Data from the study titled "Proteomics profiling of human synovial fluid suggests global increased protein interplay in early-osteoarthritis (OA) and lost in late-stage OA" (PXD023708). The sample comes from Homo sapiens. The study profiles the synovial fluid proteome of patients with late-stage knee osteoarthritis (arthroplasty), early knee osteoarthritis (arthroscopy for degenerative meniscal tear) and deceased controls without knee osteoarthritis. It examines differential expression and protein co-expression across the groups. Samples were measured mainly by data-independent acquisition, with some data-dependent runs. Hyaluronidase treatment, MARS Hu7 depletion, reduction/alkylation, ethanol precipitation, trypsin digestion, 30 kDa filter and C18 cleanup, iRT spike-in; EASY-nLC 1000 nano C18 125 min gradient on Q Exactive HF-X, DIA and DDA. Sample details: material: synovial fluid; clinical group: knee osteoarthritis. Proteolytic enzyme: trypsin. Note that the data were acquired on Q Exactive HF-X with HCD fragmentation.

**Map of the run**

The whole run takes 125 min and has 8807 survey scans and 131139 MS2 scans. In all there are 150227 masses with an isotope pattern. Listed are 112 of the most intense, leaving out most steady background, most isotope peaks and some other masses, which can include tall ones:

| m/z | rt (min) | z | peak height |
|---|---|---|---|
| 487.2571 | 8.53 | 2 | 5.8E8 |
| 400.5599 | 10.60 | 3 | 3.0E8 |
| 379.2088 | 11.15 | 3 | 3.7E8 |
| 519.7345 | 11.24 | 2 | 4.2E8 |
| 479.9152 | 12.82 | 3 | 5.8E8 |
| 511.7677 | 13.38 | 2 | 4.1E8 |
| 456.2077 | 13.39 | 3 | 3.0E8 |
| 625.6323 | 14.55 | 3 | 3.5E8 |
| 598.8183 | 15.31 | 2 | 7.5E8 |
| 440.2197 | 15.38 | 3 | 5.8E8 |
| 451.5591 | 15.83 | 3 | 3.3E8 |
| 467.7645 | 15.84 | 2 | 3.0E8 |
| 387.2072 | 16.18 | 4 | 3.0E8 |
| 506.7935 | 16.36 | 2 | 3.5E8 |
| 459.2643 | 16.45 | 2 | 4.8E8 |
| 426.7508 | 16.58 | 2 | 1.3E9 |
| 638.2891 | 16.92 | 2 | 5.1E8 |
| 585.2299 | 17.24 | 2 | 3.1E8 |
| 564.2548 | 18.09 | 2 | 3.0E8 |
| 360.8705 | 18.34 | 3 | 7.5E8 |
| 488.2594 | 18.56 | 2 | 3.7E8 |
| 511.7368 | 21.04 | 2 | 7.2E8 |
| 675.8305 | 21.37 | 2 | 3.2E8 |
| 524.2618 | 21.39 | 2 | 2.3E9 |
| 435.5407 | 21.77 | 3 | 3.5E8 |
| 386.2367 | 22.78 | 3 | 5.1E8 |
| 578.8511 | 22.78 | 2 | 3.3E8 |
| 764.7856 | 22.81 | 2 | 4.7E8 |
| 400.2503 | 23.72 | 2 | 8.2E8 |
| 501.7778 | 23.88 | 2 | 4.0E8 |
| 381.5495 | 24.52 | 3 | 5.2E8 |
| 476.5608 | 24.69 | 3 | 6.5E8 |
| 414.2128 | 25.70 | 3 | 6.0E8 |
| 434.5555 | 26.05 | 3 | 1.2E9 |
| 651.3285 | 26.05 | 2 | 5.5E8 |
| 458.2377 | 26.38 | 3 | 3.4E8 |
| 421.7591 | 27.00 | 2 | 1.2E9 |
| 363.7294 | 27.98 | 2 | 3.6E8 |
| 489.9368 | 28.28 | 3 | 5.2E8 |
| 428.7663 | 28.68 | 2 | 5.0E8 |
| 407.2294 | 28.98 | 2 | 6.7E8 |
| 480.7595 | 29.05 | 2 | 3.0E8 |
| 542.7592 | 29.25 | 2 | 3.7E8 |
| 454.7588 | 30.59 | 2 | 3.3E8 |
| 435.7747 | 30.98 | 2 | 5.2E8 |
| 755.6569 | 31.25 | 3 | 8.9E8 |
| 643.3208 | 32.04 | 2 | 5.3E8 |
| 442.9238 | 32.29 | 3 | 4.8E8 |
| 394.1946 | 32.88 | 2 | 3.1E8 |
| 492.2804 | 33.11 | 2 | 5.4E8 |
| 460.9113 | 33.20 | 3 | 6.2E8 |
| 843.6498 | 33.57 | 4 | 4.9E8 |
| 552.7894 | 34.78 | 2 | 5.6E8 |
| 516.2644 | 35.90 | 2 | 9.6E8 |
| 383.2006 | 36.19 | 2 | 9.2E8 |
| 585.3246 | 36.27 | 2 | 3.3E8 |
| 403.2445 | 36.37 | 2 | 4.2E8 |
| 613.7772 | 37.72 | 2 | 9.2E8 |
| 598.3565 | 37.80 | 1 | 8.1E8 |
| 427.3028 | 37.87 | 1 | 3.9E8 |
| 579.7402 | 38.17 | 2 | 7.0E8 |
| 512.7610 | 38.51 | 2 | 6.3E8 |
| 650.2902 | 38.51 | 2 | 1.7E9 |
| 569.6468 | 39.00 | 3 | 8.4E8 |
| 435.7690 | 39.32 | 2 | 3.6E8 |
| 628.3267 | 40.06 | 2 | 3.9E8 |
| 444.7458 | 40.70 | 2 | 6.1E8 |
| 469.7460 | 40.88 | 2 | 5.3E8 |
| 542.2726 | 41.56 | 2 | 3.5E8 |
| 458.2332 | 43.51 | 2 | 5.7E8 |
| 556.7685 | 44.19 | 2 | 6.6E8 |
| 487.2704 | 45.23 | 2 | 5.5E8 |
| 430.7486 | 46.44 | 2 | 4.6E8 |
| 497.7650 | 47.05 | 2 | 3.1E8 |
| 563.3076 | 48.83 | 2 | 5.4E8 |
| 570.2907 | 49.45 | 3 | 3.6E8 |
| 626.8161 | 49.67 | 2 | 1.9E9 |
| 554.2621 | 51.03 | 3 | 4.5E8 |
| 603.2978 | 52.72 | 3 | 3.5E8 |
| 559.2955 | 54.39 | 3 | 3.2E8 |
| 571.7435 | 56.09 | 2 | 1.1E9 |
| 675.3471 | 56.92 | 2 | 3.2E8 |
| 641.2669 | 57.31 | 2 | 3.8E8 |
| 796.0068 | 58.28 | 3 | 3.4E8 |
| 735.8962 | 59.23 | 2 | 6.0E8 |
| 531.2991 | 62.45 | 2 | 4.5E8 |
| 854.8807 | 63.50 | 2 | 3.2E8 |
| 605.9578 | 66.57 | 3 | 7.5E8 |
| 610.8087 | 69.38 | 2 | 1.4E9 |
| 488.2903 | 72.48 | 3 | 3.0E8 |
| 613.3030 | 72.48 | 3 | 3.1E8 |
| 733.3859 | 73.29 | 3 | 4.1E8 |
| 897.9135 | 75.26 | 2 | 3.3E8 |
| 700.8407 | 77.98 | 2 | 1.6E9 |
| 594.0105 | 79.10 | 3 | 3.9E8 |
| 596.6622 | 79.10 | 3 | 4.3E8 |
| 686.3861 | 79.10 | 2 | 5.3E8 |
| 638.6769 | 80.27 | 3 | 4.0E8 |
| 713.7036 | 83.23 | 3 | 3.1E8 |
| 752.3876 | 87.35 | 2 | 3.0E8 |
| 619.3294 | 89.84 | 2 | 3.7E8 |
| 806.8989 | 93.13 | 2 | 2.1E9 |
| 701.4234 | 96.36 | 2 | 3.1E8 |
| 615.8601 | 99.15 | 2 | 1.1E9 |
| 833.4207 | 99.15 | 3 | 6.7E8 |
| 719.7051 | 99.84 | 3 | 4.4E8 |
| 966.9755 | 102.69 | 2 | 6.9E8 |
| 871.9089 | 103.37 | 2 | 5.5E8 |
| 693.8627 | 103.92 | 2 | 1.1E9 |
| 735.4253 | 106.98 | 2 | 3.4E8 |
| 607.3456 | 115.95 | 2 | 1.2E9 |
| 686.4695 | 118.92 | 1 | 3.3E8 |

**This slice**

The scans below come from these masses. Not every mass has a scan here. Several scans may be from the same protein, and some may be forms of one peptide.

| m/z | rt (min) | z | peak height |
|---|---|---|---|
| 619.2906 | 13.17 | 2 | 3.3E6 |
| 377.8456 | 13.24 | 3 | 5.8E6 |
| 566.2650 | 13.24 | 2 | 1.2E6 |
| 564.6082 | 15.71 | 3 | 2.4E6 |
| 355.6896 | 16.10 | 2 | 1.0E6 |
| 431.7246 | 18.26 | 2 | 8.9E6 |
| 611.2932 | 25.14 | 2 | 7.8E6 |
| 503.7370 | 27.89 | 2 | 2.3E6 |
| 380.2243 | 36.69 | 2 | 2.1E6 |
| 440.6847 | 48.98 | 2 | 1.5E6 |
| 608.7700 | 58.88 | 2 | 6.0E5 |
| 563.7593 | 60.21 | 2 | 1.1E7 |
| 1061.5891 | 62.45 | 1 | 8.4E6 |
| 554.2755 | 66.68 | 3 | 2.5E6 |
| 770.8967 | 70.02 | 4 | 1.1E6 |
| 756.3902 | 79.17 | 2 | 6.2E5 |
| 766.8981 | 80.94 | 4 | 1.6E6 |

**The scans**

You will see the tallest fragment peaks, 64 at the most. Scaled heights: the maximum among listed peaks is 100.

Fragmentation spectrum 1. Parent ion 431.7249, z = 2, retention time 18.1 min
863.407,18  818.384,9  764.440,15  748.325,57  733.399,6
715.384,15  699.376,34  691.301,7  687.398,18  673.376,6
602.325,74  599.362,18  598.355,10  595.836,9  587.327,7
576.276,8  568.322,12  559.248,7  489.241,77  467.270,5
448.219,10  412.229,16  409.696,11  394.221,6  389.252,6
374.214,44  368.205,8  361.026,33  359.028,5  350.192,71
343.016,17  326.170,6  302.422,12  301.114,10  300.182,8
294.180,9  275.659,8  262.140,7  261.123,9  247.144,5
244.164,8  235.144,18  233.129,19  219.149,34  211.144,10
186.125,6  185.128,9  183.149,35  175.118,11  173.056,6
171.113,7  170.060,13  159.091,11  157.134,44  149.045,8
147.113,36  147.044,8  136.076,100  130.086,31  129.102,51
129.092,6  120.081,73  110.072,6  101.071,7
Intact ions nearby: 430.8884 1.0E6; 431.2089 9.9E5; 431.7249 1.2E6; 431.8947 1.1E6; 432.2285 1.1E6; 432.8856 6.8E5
ID: YPLDGAAR (confident)
Source protein: Stromelysin-1 (MMP3, P08254)
Ions assigned:
  175.118 y1
  602.325 y6
  699.376 y7
  350.192 y7^2
  261.123 b2
  233.129 a2
  326.170 internal PLD
  136.076 Y immonium

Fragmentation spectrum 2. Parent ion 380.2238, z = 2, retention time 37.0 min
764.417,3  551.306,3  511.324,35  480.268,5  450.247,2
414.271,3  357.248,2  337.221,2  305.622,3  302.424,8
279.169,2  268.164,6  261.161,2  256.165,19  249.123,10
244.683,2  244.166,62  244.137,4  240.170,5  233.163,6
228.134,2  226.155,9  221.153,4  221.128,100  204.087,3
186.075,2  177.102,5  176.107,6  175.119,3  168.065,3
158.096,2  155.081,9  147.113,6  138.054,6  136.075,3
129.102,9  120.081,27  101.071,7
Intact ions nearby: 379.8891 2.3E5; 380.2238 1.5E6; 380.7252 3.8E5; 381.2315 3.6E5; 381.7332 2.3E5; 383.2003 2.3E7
ID: TFPGIPK (confident)
Source protein: Stromelysin-1 (MMP3, P08254)
Ions assigned:
  147.113 y1
  244.166 y2
  357.248 y3
  414.271 y4
  511.324 y5
  256.165 y5^2
  249.123 b2
  129.102 y1-18
  226.155 y2-18
  221.128 a2
  155.081 internal PG
  268.164 internal PGI
  120.081 F immonium

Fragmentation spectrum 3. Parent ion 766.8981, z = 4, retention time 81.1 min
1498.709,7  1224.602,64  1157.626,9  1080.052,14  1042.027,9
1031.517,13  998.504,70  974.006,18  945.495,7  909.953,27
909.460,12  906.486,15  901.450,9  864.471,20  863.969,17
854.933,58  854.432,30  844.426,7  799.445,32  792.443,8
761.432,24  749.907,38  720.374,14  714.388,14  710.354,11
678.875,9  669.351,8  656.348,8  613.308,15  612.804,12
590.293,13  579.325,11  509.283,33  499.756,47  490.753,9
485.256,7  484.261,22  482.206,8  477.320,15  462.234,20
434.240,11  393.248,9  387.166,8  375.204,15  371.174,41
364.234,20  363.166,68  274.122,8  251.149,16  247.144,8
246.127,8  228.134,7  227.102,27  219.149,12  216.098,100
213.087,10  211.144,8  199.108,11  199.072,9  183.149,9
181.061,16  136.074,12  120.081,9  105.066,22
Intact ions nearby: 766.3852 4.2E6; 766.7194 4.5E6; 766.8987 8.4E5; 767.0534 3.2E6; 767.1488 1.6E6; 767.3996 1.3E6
ID: IHILPSMNPDGYEVAAAQGPNKPGYLVGR (confident)
Source protein: Carboxypeptidase N catalytic chain (CPN1, P15169)
Ions assigned:
  761.432 y7
  1157.626 y11
  579.325 y11^2
  678.875 y13^2
  714.388 y14^2
  749.907 y15^2
  799.445 y16^2
  863.969 y17^2
  945.495 y18^2
  974.006 y19^2
  1080.052 y21^2
  720.374 y21^3
  251.149 b2
  364.234 b3
  477.320 b4
  792.443 b7
  906.486 b8
  854.933 b16^2
  1031.517 b20^2
  136.074 Y immonium
  864.471 y17^2+i
Probable second peptide in the scan: SQFVQPIC(+57.02)LPEPGSTFPAGHK, charge 3, m/z 766.39; its peaks: b2 216.098, b3 363.166, b4 462.234, y5 509.283, b5 590.293, y6 656.348, y8 844.426, y9 901.450, y10 998.504, y12 1224.602

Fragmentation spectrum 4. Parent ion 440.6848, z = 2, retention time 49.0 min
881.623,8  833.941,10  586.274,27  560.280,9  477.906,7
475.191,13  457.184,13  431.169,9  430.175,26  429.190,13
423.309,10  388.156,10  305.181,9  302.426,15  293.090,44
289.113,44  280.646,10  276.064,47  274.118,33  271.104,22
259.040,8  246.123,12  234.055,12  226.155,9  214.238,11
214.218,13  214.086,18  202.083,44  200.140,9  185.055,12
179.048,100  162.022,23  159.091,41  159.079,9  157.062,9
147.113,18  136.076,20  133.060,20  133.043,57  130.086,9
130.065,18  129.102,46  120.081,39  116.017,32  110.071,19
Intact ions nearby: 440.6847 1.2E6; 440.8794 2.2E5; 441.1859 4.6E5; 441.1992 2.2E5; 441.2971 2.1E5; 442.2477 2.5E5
ID: SNSWLNC(+57.02) (confident)
Source protein: Stromelysin-1 (MMP3, P08254)
Ions assigned:
  179.048 y1
  293.090 y2
  202.083 b2
  289.113 b3
  475.191 b4
  276.064 y2-17
  185.055 b2-17
  271.104 b3-18
  457.184 b4-18
  133.043 C(cam) immonium
  159.091 W immonium

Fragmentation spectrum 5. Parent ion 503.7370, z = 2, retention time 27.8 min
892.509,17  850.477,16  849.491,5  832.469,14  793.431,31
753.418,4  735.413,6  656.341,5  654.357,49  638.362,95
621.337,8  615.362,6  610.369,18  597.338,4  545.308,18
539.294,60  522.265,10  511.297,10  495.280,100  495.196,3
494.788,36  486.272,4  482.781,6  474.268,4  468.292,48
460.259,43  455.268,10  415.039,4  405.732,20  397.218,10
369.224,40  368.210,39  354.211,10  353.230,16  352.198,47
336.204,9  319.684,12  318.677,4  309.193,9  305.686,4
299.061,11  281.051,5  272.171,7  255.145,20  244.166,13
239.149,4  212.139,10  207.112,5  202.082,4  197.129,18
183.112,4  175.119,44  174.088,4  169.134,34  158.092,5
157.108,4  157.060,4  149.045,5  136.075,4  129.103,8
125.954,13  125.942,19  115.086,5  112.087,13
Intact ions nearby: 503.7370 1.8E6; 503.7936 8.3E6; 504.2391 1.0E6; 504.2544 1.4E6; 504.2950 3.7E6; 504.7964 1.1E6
ID: NSMEPGFPK (probable)
Source protein: Stromelysin-1 (MMP3, P08254)
Ions assigned:
  244.166 y2
  545.308 y5
  202.082 b2
  129.103 y1-18
  656.341 y6-18
  174.088 a2

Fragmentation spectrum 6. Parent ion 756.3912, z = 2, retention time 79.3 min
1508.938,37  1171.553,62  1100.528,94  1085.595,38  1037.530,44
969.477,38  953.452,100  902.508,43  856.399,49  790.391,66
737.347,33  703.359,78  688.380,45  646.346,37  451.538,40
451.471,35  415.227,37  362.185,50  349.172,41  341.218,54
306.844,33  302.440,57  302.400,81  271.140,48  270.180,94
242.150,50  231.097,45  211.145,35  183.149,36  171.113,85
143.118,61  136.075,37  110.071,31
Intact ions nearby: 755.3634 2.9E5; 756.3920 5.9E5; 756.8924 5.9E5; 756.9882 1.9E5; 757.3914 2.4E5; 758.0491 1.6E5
ID: GIVAAFYSGPSLSDK (confident)
Source protein: Phosphatidylinositol-glycan-specific phospholipase D (GPLD1, P80108)
Ions assigned:
  349.172 y3
  646.346 y6
  703.359 y7
  790.391 y8
  953.452 y9
  1100.528 y10
  1171.553 y11
  171.113 b2
  270.180 b3
  341.218 b4
  143.118 a2
  242.150 internal VAA
  136.075 Y immonium

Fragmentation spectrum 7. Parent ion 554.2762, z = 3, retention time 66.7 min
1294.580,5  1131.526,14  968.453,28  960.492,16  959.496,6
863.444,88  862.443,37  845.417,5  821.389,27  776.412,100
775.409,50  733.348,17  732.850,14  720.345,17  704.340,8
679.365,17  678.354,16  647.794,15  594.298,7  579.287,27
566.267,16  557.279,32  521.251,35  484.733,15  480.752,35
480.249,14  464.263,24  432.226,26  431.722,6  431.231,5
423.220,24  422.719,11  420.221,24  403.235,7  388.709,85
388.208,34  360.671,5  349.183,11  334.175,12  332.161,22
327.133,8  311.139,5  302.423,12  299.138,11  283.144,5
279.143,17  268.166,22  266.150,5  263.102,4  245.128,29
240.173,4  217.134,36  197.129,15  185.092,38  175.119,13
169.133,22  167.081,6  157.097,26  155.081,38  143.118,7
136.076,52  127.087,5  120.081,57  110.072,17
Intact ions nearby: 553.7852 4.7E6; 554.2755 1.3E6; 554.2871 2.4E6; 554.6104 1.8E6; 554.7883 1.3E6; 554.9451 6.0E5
ID: VPGLYYFTYHASSR (confident)
Source protein: Complement C1q subcomponent subunit B (C1QB, P02746)
Ions assigned:
  175.119 y1
  349.183 y3
  420.221 y4
  557.279 y5
  279.143 y5^2
  720.345 y6
  360.671 y6^2
  821.389 y7
  968.453 y8
  484.733 y8^2
  1131.526 y9
  566.267 y9^2
  1294.580 y10
  647.794 y10^2
  704.340 y11^2
  732.850 y12^2
  521.251 y13^3
  197.129 b2
  245.128 y2-17
  332.161 y3-17
  169.133 a2
  268.166 internal PGL
  334.175 internal GLY
  431.231 internal PGLY
  110.072 H immonium
  120.081 F immonium
  136.076 Y immonium
  733.348 y12^2+i

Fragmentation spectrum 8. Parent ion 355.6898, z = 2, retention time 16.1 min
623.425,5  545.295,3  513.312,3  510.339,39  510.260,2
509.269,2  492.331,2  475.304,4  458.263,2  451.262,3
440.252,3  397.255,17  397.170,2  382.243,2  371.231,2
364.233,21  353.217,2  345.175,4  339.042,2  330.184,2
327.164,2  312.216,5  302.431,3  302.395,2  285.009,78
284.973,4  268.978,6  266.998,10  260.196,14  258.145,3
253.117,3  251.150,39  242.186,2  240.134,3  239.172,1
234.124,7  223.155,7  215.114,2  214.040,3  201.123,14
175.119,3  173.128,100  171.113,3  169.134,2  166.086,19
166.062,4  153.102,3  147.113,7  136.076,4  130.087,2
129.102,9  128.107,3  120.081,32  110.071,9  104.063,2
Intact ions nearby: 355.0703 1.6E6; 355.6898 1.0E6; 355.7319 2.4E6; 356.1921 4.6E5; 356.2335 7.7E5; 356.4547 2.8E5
ID: none found

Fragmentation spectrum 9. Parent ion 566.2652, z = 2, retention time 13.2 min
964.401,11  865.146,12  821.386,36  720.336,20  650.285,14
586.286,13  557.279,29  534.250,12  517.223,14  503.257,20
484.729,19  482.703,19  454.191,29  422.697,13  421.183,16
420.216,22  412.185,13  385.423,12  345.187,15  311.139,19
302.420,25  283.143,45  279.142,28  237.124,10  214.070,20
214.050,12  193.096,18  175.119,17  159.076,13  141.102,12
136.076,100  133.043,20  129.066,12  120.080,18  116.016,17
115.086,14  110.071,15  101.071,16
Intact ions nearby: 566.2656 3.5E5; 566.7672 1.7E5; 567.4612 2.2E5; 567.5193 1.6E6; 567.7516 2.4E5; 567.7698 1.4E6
Compared with scan 7, this peptide measures about 529.29 Da lighter. Shared peaks include scan 7's y1, y4, y5, y5^2, y6, y7 and y8^2.
ID: YFTYHASSR (confident)
Source protein: Complement C1q subcomponent subunit B (C1QB, P02746)
Ions assigned:
  175.119 y1
  420.216 y4
  557.279 y5
  279.142 y5^2
  720.336 y6
  821.386 y7
  484.729 y8^2
  311.139 b2
  412.185 b3
  283.143 a2
  159.076 internal AS
  110.071 H immonium
  120.080 F immonium
  136.076 Y immonium

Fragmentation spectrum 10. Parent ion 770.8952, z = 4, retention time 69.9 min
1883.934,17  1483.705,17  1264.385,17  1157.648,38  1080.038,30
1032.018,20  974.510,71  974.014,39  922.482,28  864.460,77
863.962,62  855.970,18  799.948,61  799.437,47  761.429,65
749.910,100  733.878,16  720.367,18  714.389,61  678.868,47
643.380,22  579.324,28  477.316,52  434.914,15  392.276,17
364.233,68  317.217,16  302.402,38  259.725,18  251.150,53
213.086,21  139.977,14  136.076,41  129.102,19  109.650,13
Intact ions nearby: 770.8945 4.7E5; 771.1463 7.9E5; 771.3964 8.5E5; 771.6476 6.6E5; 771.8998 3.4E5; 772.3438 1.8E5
Relative to scan 3, this peptide measures about 15.99 Da heavier. The peaks in common include scan 3's y13^2, y14^2, y15^2, y16^2, y17^2, y19^2, y21^2 and y21^3. Shifted by that mass: scan 3's b8 to 922.482.
ID: IHILPSM(+15.99)NPDGYEVAAAQGPNKPGYLVGR (probable)
Source protein: Carboxypeptidase N catalytic chain (CPN1, P15169)
Ions assigned:
  761.429 y7
  1157.648 y11
  579.324 y11^2
  678.868 y13^2
  714.389 y14^2
  749.910 y15^2
  799.437 y16^2
  863.962 y17^2
  974.014 y19^2
  1080.038 y21^2
  720.367 y21^3
  251.150 b2
  364.233 b3
  477.316 b4
  922.482 b8
  1483.705 b13
  213.086 internal PD
  136.076 Y immonium
  864.460 y17^2+i
  974.510 y19^2+i

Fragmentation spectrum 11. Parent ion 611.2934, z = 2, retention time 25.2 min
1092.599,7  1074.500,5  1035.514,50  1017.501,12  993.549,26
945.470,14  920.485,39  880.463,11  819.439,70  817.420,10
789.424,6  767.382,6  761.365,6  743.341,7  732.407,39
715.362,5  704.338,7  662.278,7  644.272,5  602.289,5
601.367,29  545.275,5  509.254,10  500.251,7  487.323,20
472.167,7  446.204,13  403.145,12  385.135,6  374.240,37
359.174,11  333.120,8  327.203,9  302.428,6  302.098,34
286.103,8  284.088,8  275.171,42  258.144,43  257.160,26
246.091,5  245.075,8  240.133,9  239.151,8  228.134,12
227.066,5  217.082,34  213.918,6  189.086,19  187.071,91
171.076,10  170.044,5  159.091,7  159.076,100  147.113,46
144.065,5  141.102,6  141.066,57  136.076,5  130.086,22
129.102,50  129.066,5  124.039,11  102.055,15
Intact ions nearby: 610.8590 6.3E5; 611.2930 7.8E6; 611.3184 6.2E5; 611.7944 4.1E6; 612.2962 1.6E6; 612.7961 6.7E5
ID: GEDTSMNLVQK (confident)
Source protein: Stromelysin-1 (MMP3, P08254)
Ions assigned:
  147.113 y1
  275.171 y2
  374.240 y3
  487.323 y4
  601.367 y5
  732.407 y6
  819.439 y7
  920.485 y8
  1035.514 y9
  187.071 b2
  302.098 b3
  403.145 b4
  129.102 y1-18
  130.086 y1-17
  257.160 y2-18
  258.144 y2-17
  1017.501 y9-18
  509.254 y9-18^2
  284.088 b3-18
  385.135 b4-18
  472.167 b5-18
  159.076 a2
  602.289 precursor-18^2
  171.076 internal TS-18
  189.086 internal TS
  217.082 internal DT
  227.066 internal ED-18
  228.134 internal NL
  245.075 internal ED
  246.091 internal MN
  327.203 internal NLV
  333.120 internal SMN
  359.174 internal MNL
  446.204 internal SMNL
  102.055 E immonium

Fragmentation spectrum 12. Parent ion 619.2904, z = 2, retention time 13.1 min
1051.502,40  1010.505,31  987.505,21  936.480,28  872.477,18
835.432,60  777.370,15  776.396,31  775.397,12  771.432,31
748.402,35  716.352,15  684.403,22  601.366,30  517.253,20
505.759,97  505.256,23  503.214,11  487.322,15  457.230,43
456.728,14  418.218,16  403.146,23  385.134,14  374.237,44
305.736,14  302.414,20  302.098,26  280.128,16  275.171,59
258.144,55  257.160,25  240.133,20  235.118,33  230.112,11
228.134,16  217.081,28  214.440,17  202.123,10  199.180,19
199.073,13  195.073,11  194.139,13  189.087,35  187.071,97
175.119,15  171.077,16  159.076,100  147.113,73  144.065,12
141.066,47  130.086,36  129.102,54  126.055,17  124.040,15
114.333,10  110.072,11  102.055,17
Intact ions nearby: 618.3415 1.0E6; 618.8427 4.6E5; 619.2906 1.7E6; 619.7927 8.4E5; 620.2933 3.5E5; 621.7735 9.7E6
Compared with scan 11, the neutral mass is about 15.99 Da heavier. The peaks in common include that scan's b2, b3, b4, y1, y2, y3, y4 and y5. Shifted by that mass: scan 11's y6 to 748.402, y7 to 835.432, y8 to 936.480, y9 to 1051.502.
ID: GEDTSM(+15.99)NLVQK (confident)
Source protein: Stromelysin-1 (MMP3, P08254)
Ions assigned:
  147.113 y1
  275.171 y2
  374.237 y3
  487.322 y4
  601.366 y5
  748.402 y6
  835.432 y7
  418.218 y7^2
  936.480 y8
  1051.502 y9
  187.071 b2
  302.098 b3
  403.146 b4
  129.102 y1-18
  130.086 y1-17
  257.160 y2-18
  258.144 y2-17
  684.403 y6-64
  771.432 y7-64
  872.477 y8-64
  987.505 y9-64
  517.253 y9-18^2
  385.134 b4-18
  159.076 a2
  171.077 internal TS-18
  189.087 internal TS
  199.073 internal DT-18
  217.081 internal DT
  228.134 internal NL
  102.055 E immonium

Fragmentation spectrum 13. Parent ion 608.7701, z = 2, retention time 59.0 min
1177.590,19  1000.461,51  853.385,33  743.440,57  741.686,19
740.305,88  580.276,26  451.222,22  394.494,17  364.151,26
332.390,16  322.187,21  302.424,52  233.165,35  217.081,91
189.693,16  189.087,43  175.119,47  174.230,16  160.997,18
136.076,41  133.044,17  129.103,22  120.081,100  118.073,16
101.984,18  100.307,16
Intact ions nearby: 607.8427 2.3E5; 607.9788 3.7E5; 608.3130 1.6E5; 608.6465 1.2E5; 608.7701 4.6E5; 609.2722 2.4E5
ID: SEFLC(+57.02)EEFR (confident)
Source protein: Carboxypeptidase N catalytic chain (CPN1, P15169)
Ions assigned:
  175.119 y1
  322.187 y2
  451.222 y3
  580.276 y4
  740.305 y5
  853.385 y6
  1000.461 y7
  217.081 b2
  364.151 b3
  189.087 a2
  120.081 F immonium
  133.044 C(cam) immonium

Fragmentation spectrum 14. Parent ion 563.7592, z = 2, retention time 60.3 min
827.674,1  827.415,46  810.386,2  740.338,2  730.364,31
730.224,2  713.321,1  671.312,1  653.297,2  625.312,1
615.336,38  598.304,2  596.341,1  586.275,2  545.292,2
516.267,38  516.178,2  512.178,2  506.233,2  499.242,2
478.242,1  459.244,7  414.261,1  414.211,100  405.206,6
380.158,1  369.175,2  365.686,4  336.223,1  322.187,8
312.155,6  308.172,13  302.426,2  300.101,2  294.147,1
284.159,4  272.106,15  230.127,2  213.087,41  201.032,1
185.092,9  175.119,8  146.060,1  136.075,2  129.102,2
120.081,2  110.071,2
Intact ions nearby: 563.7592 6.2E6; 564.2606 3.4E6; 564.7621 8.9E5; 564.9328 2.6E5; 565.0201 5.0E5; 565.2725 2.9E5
ID: C(+39.99)GVPDVGHFR (likely)
Source protein: Stromelysin-1 (MMP3, P08254), if the peptide is right
Ions assigned:
  175.119 y1
  322.187 y2
  459.244 y3
  516.267 y4
  615.336 y5
  308.172 y5^2
  730.364 y6
  365.686 y6^2
  827.415 y7
  414.211 y7^2
  201.032 b2
  300.101 b3
  512.178 b5
  499.242 y4-17
  598.304 y5-17
  810.386 y7-17
  405.206 y7-18^2
  272.106 a3
  185.092 internal PD-28
  213.087 internal PD
  312.155 internal VPD
  369.175 internal GVPD
  506.233 internal PDVGH
  110.071 H immonium
  120.081 F immonium

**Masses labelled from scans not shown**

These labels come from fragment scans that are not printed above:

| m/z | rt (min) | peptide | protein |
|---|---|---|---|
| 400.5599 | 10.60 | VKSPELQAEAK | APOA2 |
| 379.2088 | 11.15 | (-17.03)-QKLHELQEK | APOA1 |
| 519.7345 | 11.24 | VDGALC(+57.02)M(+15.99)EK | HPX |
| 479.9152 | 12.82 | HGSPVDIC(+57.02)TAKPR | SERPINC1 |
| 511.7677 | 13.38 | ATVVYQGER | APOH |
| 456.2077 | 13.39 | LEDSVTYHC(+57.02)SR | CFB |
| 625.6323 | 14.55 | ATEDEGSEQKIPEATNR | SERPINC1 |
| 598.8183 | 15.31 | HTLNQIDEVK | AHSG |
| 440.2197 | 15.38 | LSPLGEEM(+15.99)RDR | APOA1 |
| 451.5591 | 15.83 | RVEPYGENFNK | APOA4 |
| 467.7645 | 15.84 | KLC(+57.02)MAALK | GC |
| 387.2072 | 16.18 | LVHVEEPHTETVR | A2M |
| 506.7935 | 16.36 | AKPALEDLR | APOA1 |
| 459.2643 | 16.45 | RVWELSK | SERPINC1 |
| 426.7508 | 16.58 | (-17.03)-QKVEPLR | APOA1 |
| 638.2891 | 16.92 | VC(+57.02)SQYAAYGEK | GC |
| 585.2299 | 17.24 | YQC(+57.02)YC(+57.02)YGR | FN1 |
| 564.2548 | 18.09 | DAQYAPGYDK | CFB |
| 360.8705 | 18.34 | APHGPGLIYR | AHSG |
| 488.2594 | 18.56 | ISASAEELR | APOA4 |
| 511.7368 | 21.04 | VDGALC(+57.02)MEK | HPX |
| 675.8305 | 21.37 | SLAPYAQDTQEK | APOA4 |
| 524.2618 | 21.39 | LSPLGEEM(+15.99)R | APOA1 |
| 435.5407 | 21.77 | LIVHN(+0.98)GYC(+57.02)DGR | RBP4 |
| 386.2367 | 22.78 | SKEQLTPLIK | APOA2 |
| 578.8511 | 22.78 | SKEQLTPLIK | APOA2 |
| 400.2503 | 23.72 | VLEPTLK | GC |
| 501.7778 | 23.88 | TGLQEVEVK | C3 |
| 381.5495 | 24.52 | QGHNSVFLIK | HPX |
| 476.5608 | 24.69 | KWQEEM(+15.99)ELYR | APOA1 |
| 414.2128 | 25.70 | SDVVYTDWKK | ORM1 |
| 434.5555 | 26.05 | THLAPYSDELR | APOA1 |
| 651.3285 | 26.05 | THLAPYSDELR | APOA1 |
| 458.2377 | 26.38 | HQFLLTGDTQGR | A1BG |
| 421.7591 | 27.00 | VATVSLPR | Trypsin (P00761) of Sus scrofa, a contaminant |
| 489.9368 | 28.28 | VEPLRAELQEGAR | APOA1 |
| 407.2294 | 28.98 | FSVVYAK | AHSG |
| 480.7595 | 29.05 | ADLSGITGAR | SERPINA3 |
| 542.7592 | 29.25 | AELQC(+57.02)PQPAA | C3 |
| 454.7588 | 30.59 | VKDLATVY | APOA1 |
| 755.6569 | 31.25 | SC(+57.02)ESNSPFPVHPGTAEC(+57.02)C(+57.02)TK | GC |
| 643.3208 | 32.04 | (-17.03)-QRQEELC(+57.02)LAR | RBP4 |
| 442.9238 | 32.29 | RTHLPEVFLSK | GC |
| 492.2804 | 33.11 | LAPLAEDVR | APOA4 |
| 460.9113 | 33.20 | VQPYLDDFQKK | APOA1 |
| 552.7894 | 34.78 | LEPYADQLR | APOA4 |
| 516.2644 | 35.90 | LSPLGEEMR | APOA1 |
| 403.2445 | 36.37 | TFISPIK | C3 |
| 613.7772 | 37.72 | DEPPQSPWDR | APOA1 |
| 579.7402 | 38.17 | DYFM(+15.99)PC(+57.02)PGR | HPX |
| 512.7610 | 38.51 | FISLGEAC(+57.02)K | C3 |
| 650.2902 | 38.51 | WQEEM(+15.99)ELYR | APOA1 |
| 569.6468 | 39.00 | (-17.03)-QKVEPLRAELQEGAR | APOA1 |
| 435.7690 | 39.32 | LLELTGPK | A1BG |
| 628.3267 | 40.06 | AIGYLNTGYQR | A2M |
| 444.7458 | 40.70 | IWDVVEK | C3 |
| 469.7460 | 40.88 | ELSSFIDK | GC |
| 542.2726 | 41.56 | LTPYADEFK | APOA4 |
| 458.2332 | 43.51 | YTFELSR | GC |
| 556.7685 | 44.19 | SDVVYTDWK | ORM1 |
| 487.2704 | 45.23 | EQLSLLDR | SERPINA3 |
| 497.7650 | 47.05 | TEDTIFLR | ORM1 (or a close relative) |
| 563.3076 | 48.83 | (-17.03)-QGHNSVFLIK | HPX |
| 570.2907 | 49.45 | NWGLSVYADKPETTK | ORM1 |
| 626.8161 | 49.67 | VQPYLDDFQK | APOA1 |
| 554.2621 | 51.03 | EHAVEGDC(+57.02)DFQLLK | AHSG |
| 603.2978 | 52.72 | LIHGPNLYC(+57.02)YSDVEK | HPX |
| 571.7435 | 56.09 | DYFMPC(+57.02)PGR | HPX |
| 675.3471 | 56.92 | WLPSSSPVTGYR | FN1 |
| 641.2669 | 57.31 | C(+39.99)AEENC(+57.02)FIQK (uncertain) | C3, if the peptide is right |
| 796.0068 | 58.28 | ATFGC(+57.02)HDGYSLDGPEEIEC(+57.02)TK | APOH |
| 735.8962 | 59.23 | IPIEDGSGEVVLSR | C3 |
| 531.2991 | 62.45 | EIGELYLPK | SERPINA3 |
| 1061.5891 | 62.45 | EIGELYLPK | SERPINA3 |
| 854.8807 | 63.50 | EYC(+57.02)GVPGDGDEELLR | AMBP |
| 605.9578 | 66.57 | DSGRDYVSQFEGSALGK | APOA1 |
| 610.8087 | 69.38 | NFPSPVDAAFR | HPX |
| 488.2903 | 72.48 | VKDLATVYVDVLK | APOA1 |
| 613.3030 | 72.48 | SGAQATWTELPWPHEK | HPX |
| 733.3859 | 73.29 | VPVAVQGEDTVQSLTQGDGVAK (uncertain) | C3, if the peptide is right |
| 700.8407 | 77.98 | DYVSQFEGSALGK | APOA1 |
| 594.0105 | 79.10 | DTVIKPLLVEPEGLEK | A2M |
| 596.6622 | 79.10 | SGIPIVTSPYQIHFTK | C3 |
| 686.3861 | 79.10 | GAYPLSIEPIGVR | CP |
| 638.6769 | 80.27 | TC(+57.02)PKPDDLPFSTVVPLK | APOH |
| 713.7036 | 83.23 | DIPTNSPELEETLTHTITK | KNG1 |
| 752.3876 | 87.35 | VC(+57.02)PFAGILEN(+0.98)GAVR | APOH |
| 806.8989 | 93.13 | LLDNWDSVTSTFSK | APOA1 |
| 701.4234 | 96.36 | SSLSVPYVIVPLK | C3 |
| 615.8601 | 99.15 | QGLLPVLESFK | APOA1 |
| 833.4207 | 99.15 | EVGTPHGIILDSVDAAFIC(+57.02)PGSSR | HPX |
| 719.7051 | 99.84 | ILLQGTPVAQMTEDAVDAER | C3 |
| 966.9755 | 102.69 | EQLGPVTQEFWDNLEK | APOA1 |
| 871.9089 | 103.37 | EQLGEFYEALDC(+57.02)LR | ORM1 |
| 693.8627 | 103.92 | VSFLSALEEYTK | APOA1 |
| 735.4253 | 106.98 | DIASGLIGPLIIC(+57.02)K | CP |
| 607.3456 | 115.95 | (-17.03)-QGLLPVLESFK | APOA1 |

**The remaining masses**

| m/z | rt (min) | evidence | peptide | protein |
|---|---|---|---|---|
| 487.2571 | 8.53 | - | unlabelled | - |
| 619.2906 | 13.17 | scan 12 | GEDTSM(+15.99)NLVQK | MMP3 |
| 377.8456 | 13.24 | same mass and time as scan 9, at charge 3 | YFTYHASSR | C1QB |
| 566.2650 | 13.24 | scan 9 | YFTYHASSR | C1QB |
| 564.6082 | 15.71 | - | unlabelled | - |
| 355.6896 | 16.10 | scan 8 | unlabelled | - |
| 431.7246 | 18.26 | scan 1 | YPLDGAAR | MMP3 |
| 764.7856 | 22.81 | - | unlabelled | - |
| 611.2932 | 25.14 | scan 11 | GEDTSMNLVQK | MMP3 |
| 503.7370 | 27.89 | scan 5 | NSMEPGFPK | MMP3 |
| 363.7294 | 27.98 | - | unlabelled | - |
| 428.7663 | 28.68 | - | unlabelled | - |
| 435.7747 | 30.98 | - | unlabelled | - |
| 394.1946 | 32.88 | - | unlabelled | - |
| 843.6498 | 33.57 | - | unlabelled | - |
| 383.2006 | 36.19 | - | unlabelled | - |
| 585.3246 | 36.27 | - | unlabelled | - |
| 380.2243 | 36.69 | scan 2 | TFPGIPK | MMP3 |
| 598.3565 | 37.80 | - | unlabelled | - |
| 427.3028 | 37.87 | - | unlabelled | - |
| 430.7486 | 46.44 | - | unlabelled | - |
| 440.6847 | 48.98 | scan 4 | SNSWLNC(+57.02) | MMP3 |
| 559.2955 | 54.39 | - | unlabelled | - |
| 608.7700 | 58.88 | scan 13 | SEFLC(+57.02)EEFR | CPN1 |
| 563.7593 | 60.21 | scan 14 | C(+39.99)GVPDVGHFR (uncertain) | MMP3, if the peptide is right |
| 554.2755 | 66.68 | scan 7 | VPGLYYFTYHASSR | C1QB |
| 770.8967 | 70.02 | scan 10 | IHILPSM(+15.99)NPDGYEVAAAQGPNKPGYLVGR | CPN1 |
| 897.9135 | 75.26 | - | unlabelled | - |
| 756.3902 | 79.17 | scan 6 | GIVAAFYSGPSLSDK | GPLD1 |
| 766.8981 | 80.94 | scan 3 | IHILPSMNPDGYEVAAAQGPNKPGYLVGR | CPN1 |
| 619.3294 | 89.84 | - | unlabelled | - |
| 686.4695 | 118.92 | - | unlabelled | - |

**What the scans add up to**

- Scans 1, 2, 4, 5, 11 and 12: 5 peptides of Stromelysin-1 (MMP3, P08254). These scans cover residues 18-36, 102-108, 416-424 and 471-477 of its 477 residues. Scan 14 may belong here too.
- Scans 3, 10 and 13: 2 peptides of Carboxypeptidase N catalytic chain (CPN1, P15169). These scans cover residues 100-108 and 123-151 of its 458 residues.
- Scans 7 and 9: 2 peptides of Complement C1q subcomponent subunit B (C1QB, P02746). These scans cover residues 164-177 of its 253 residues.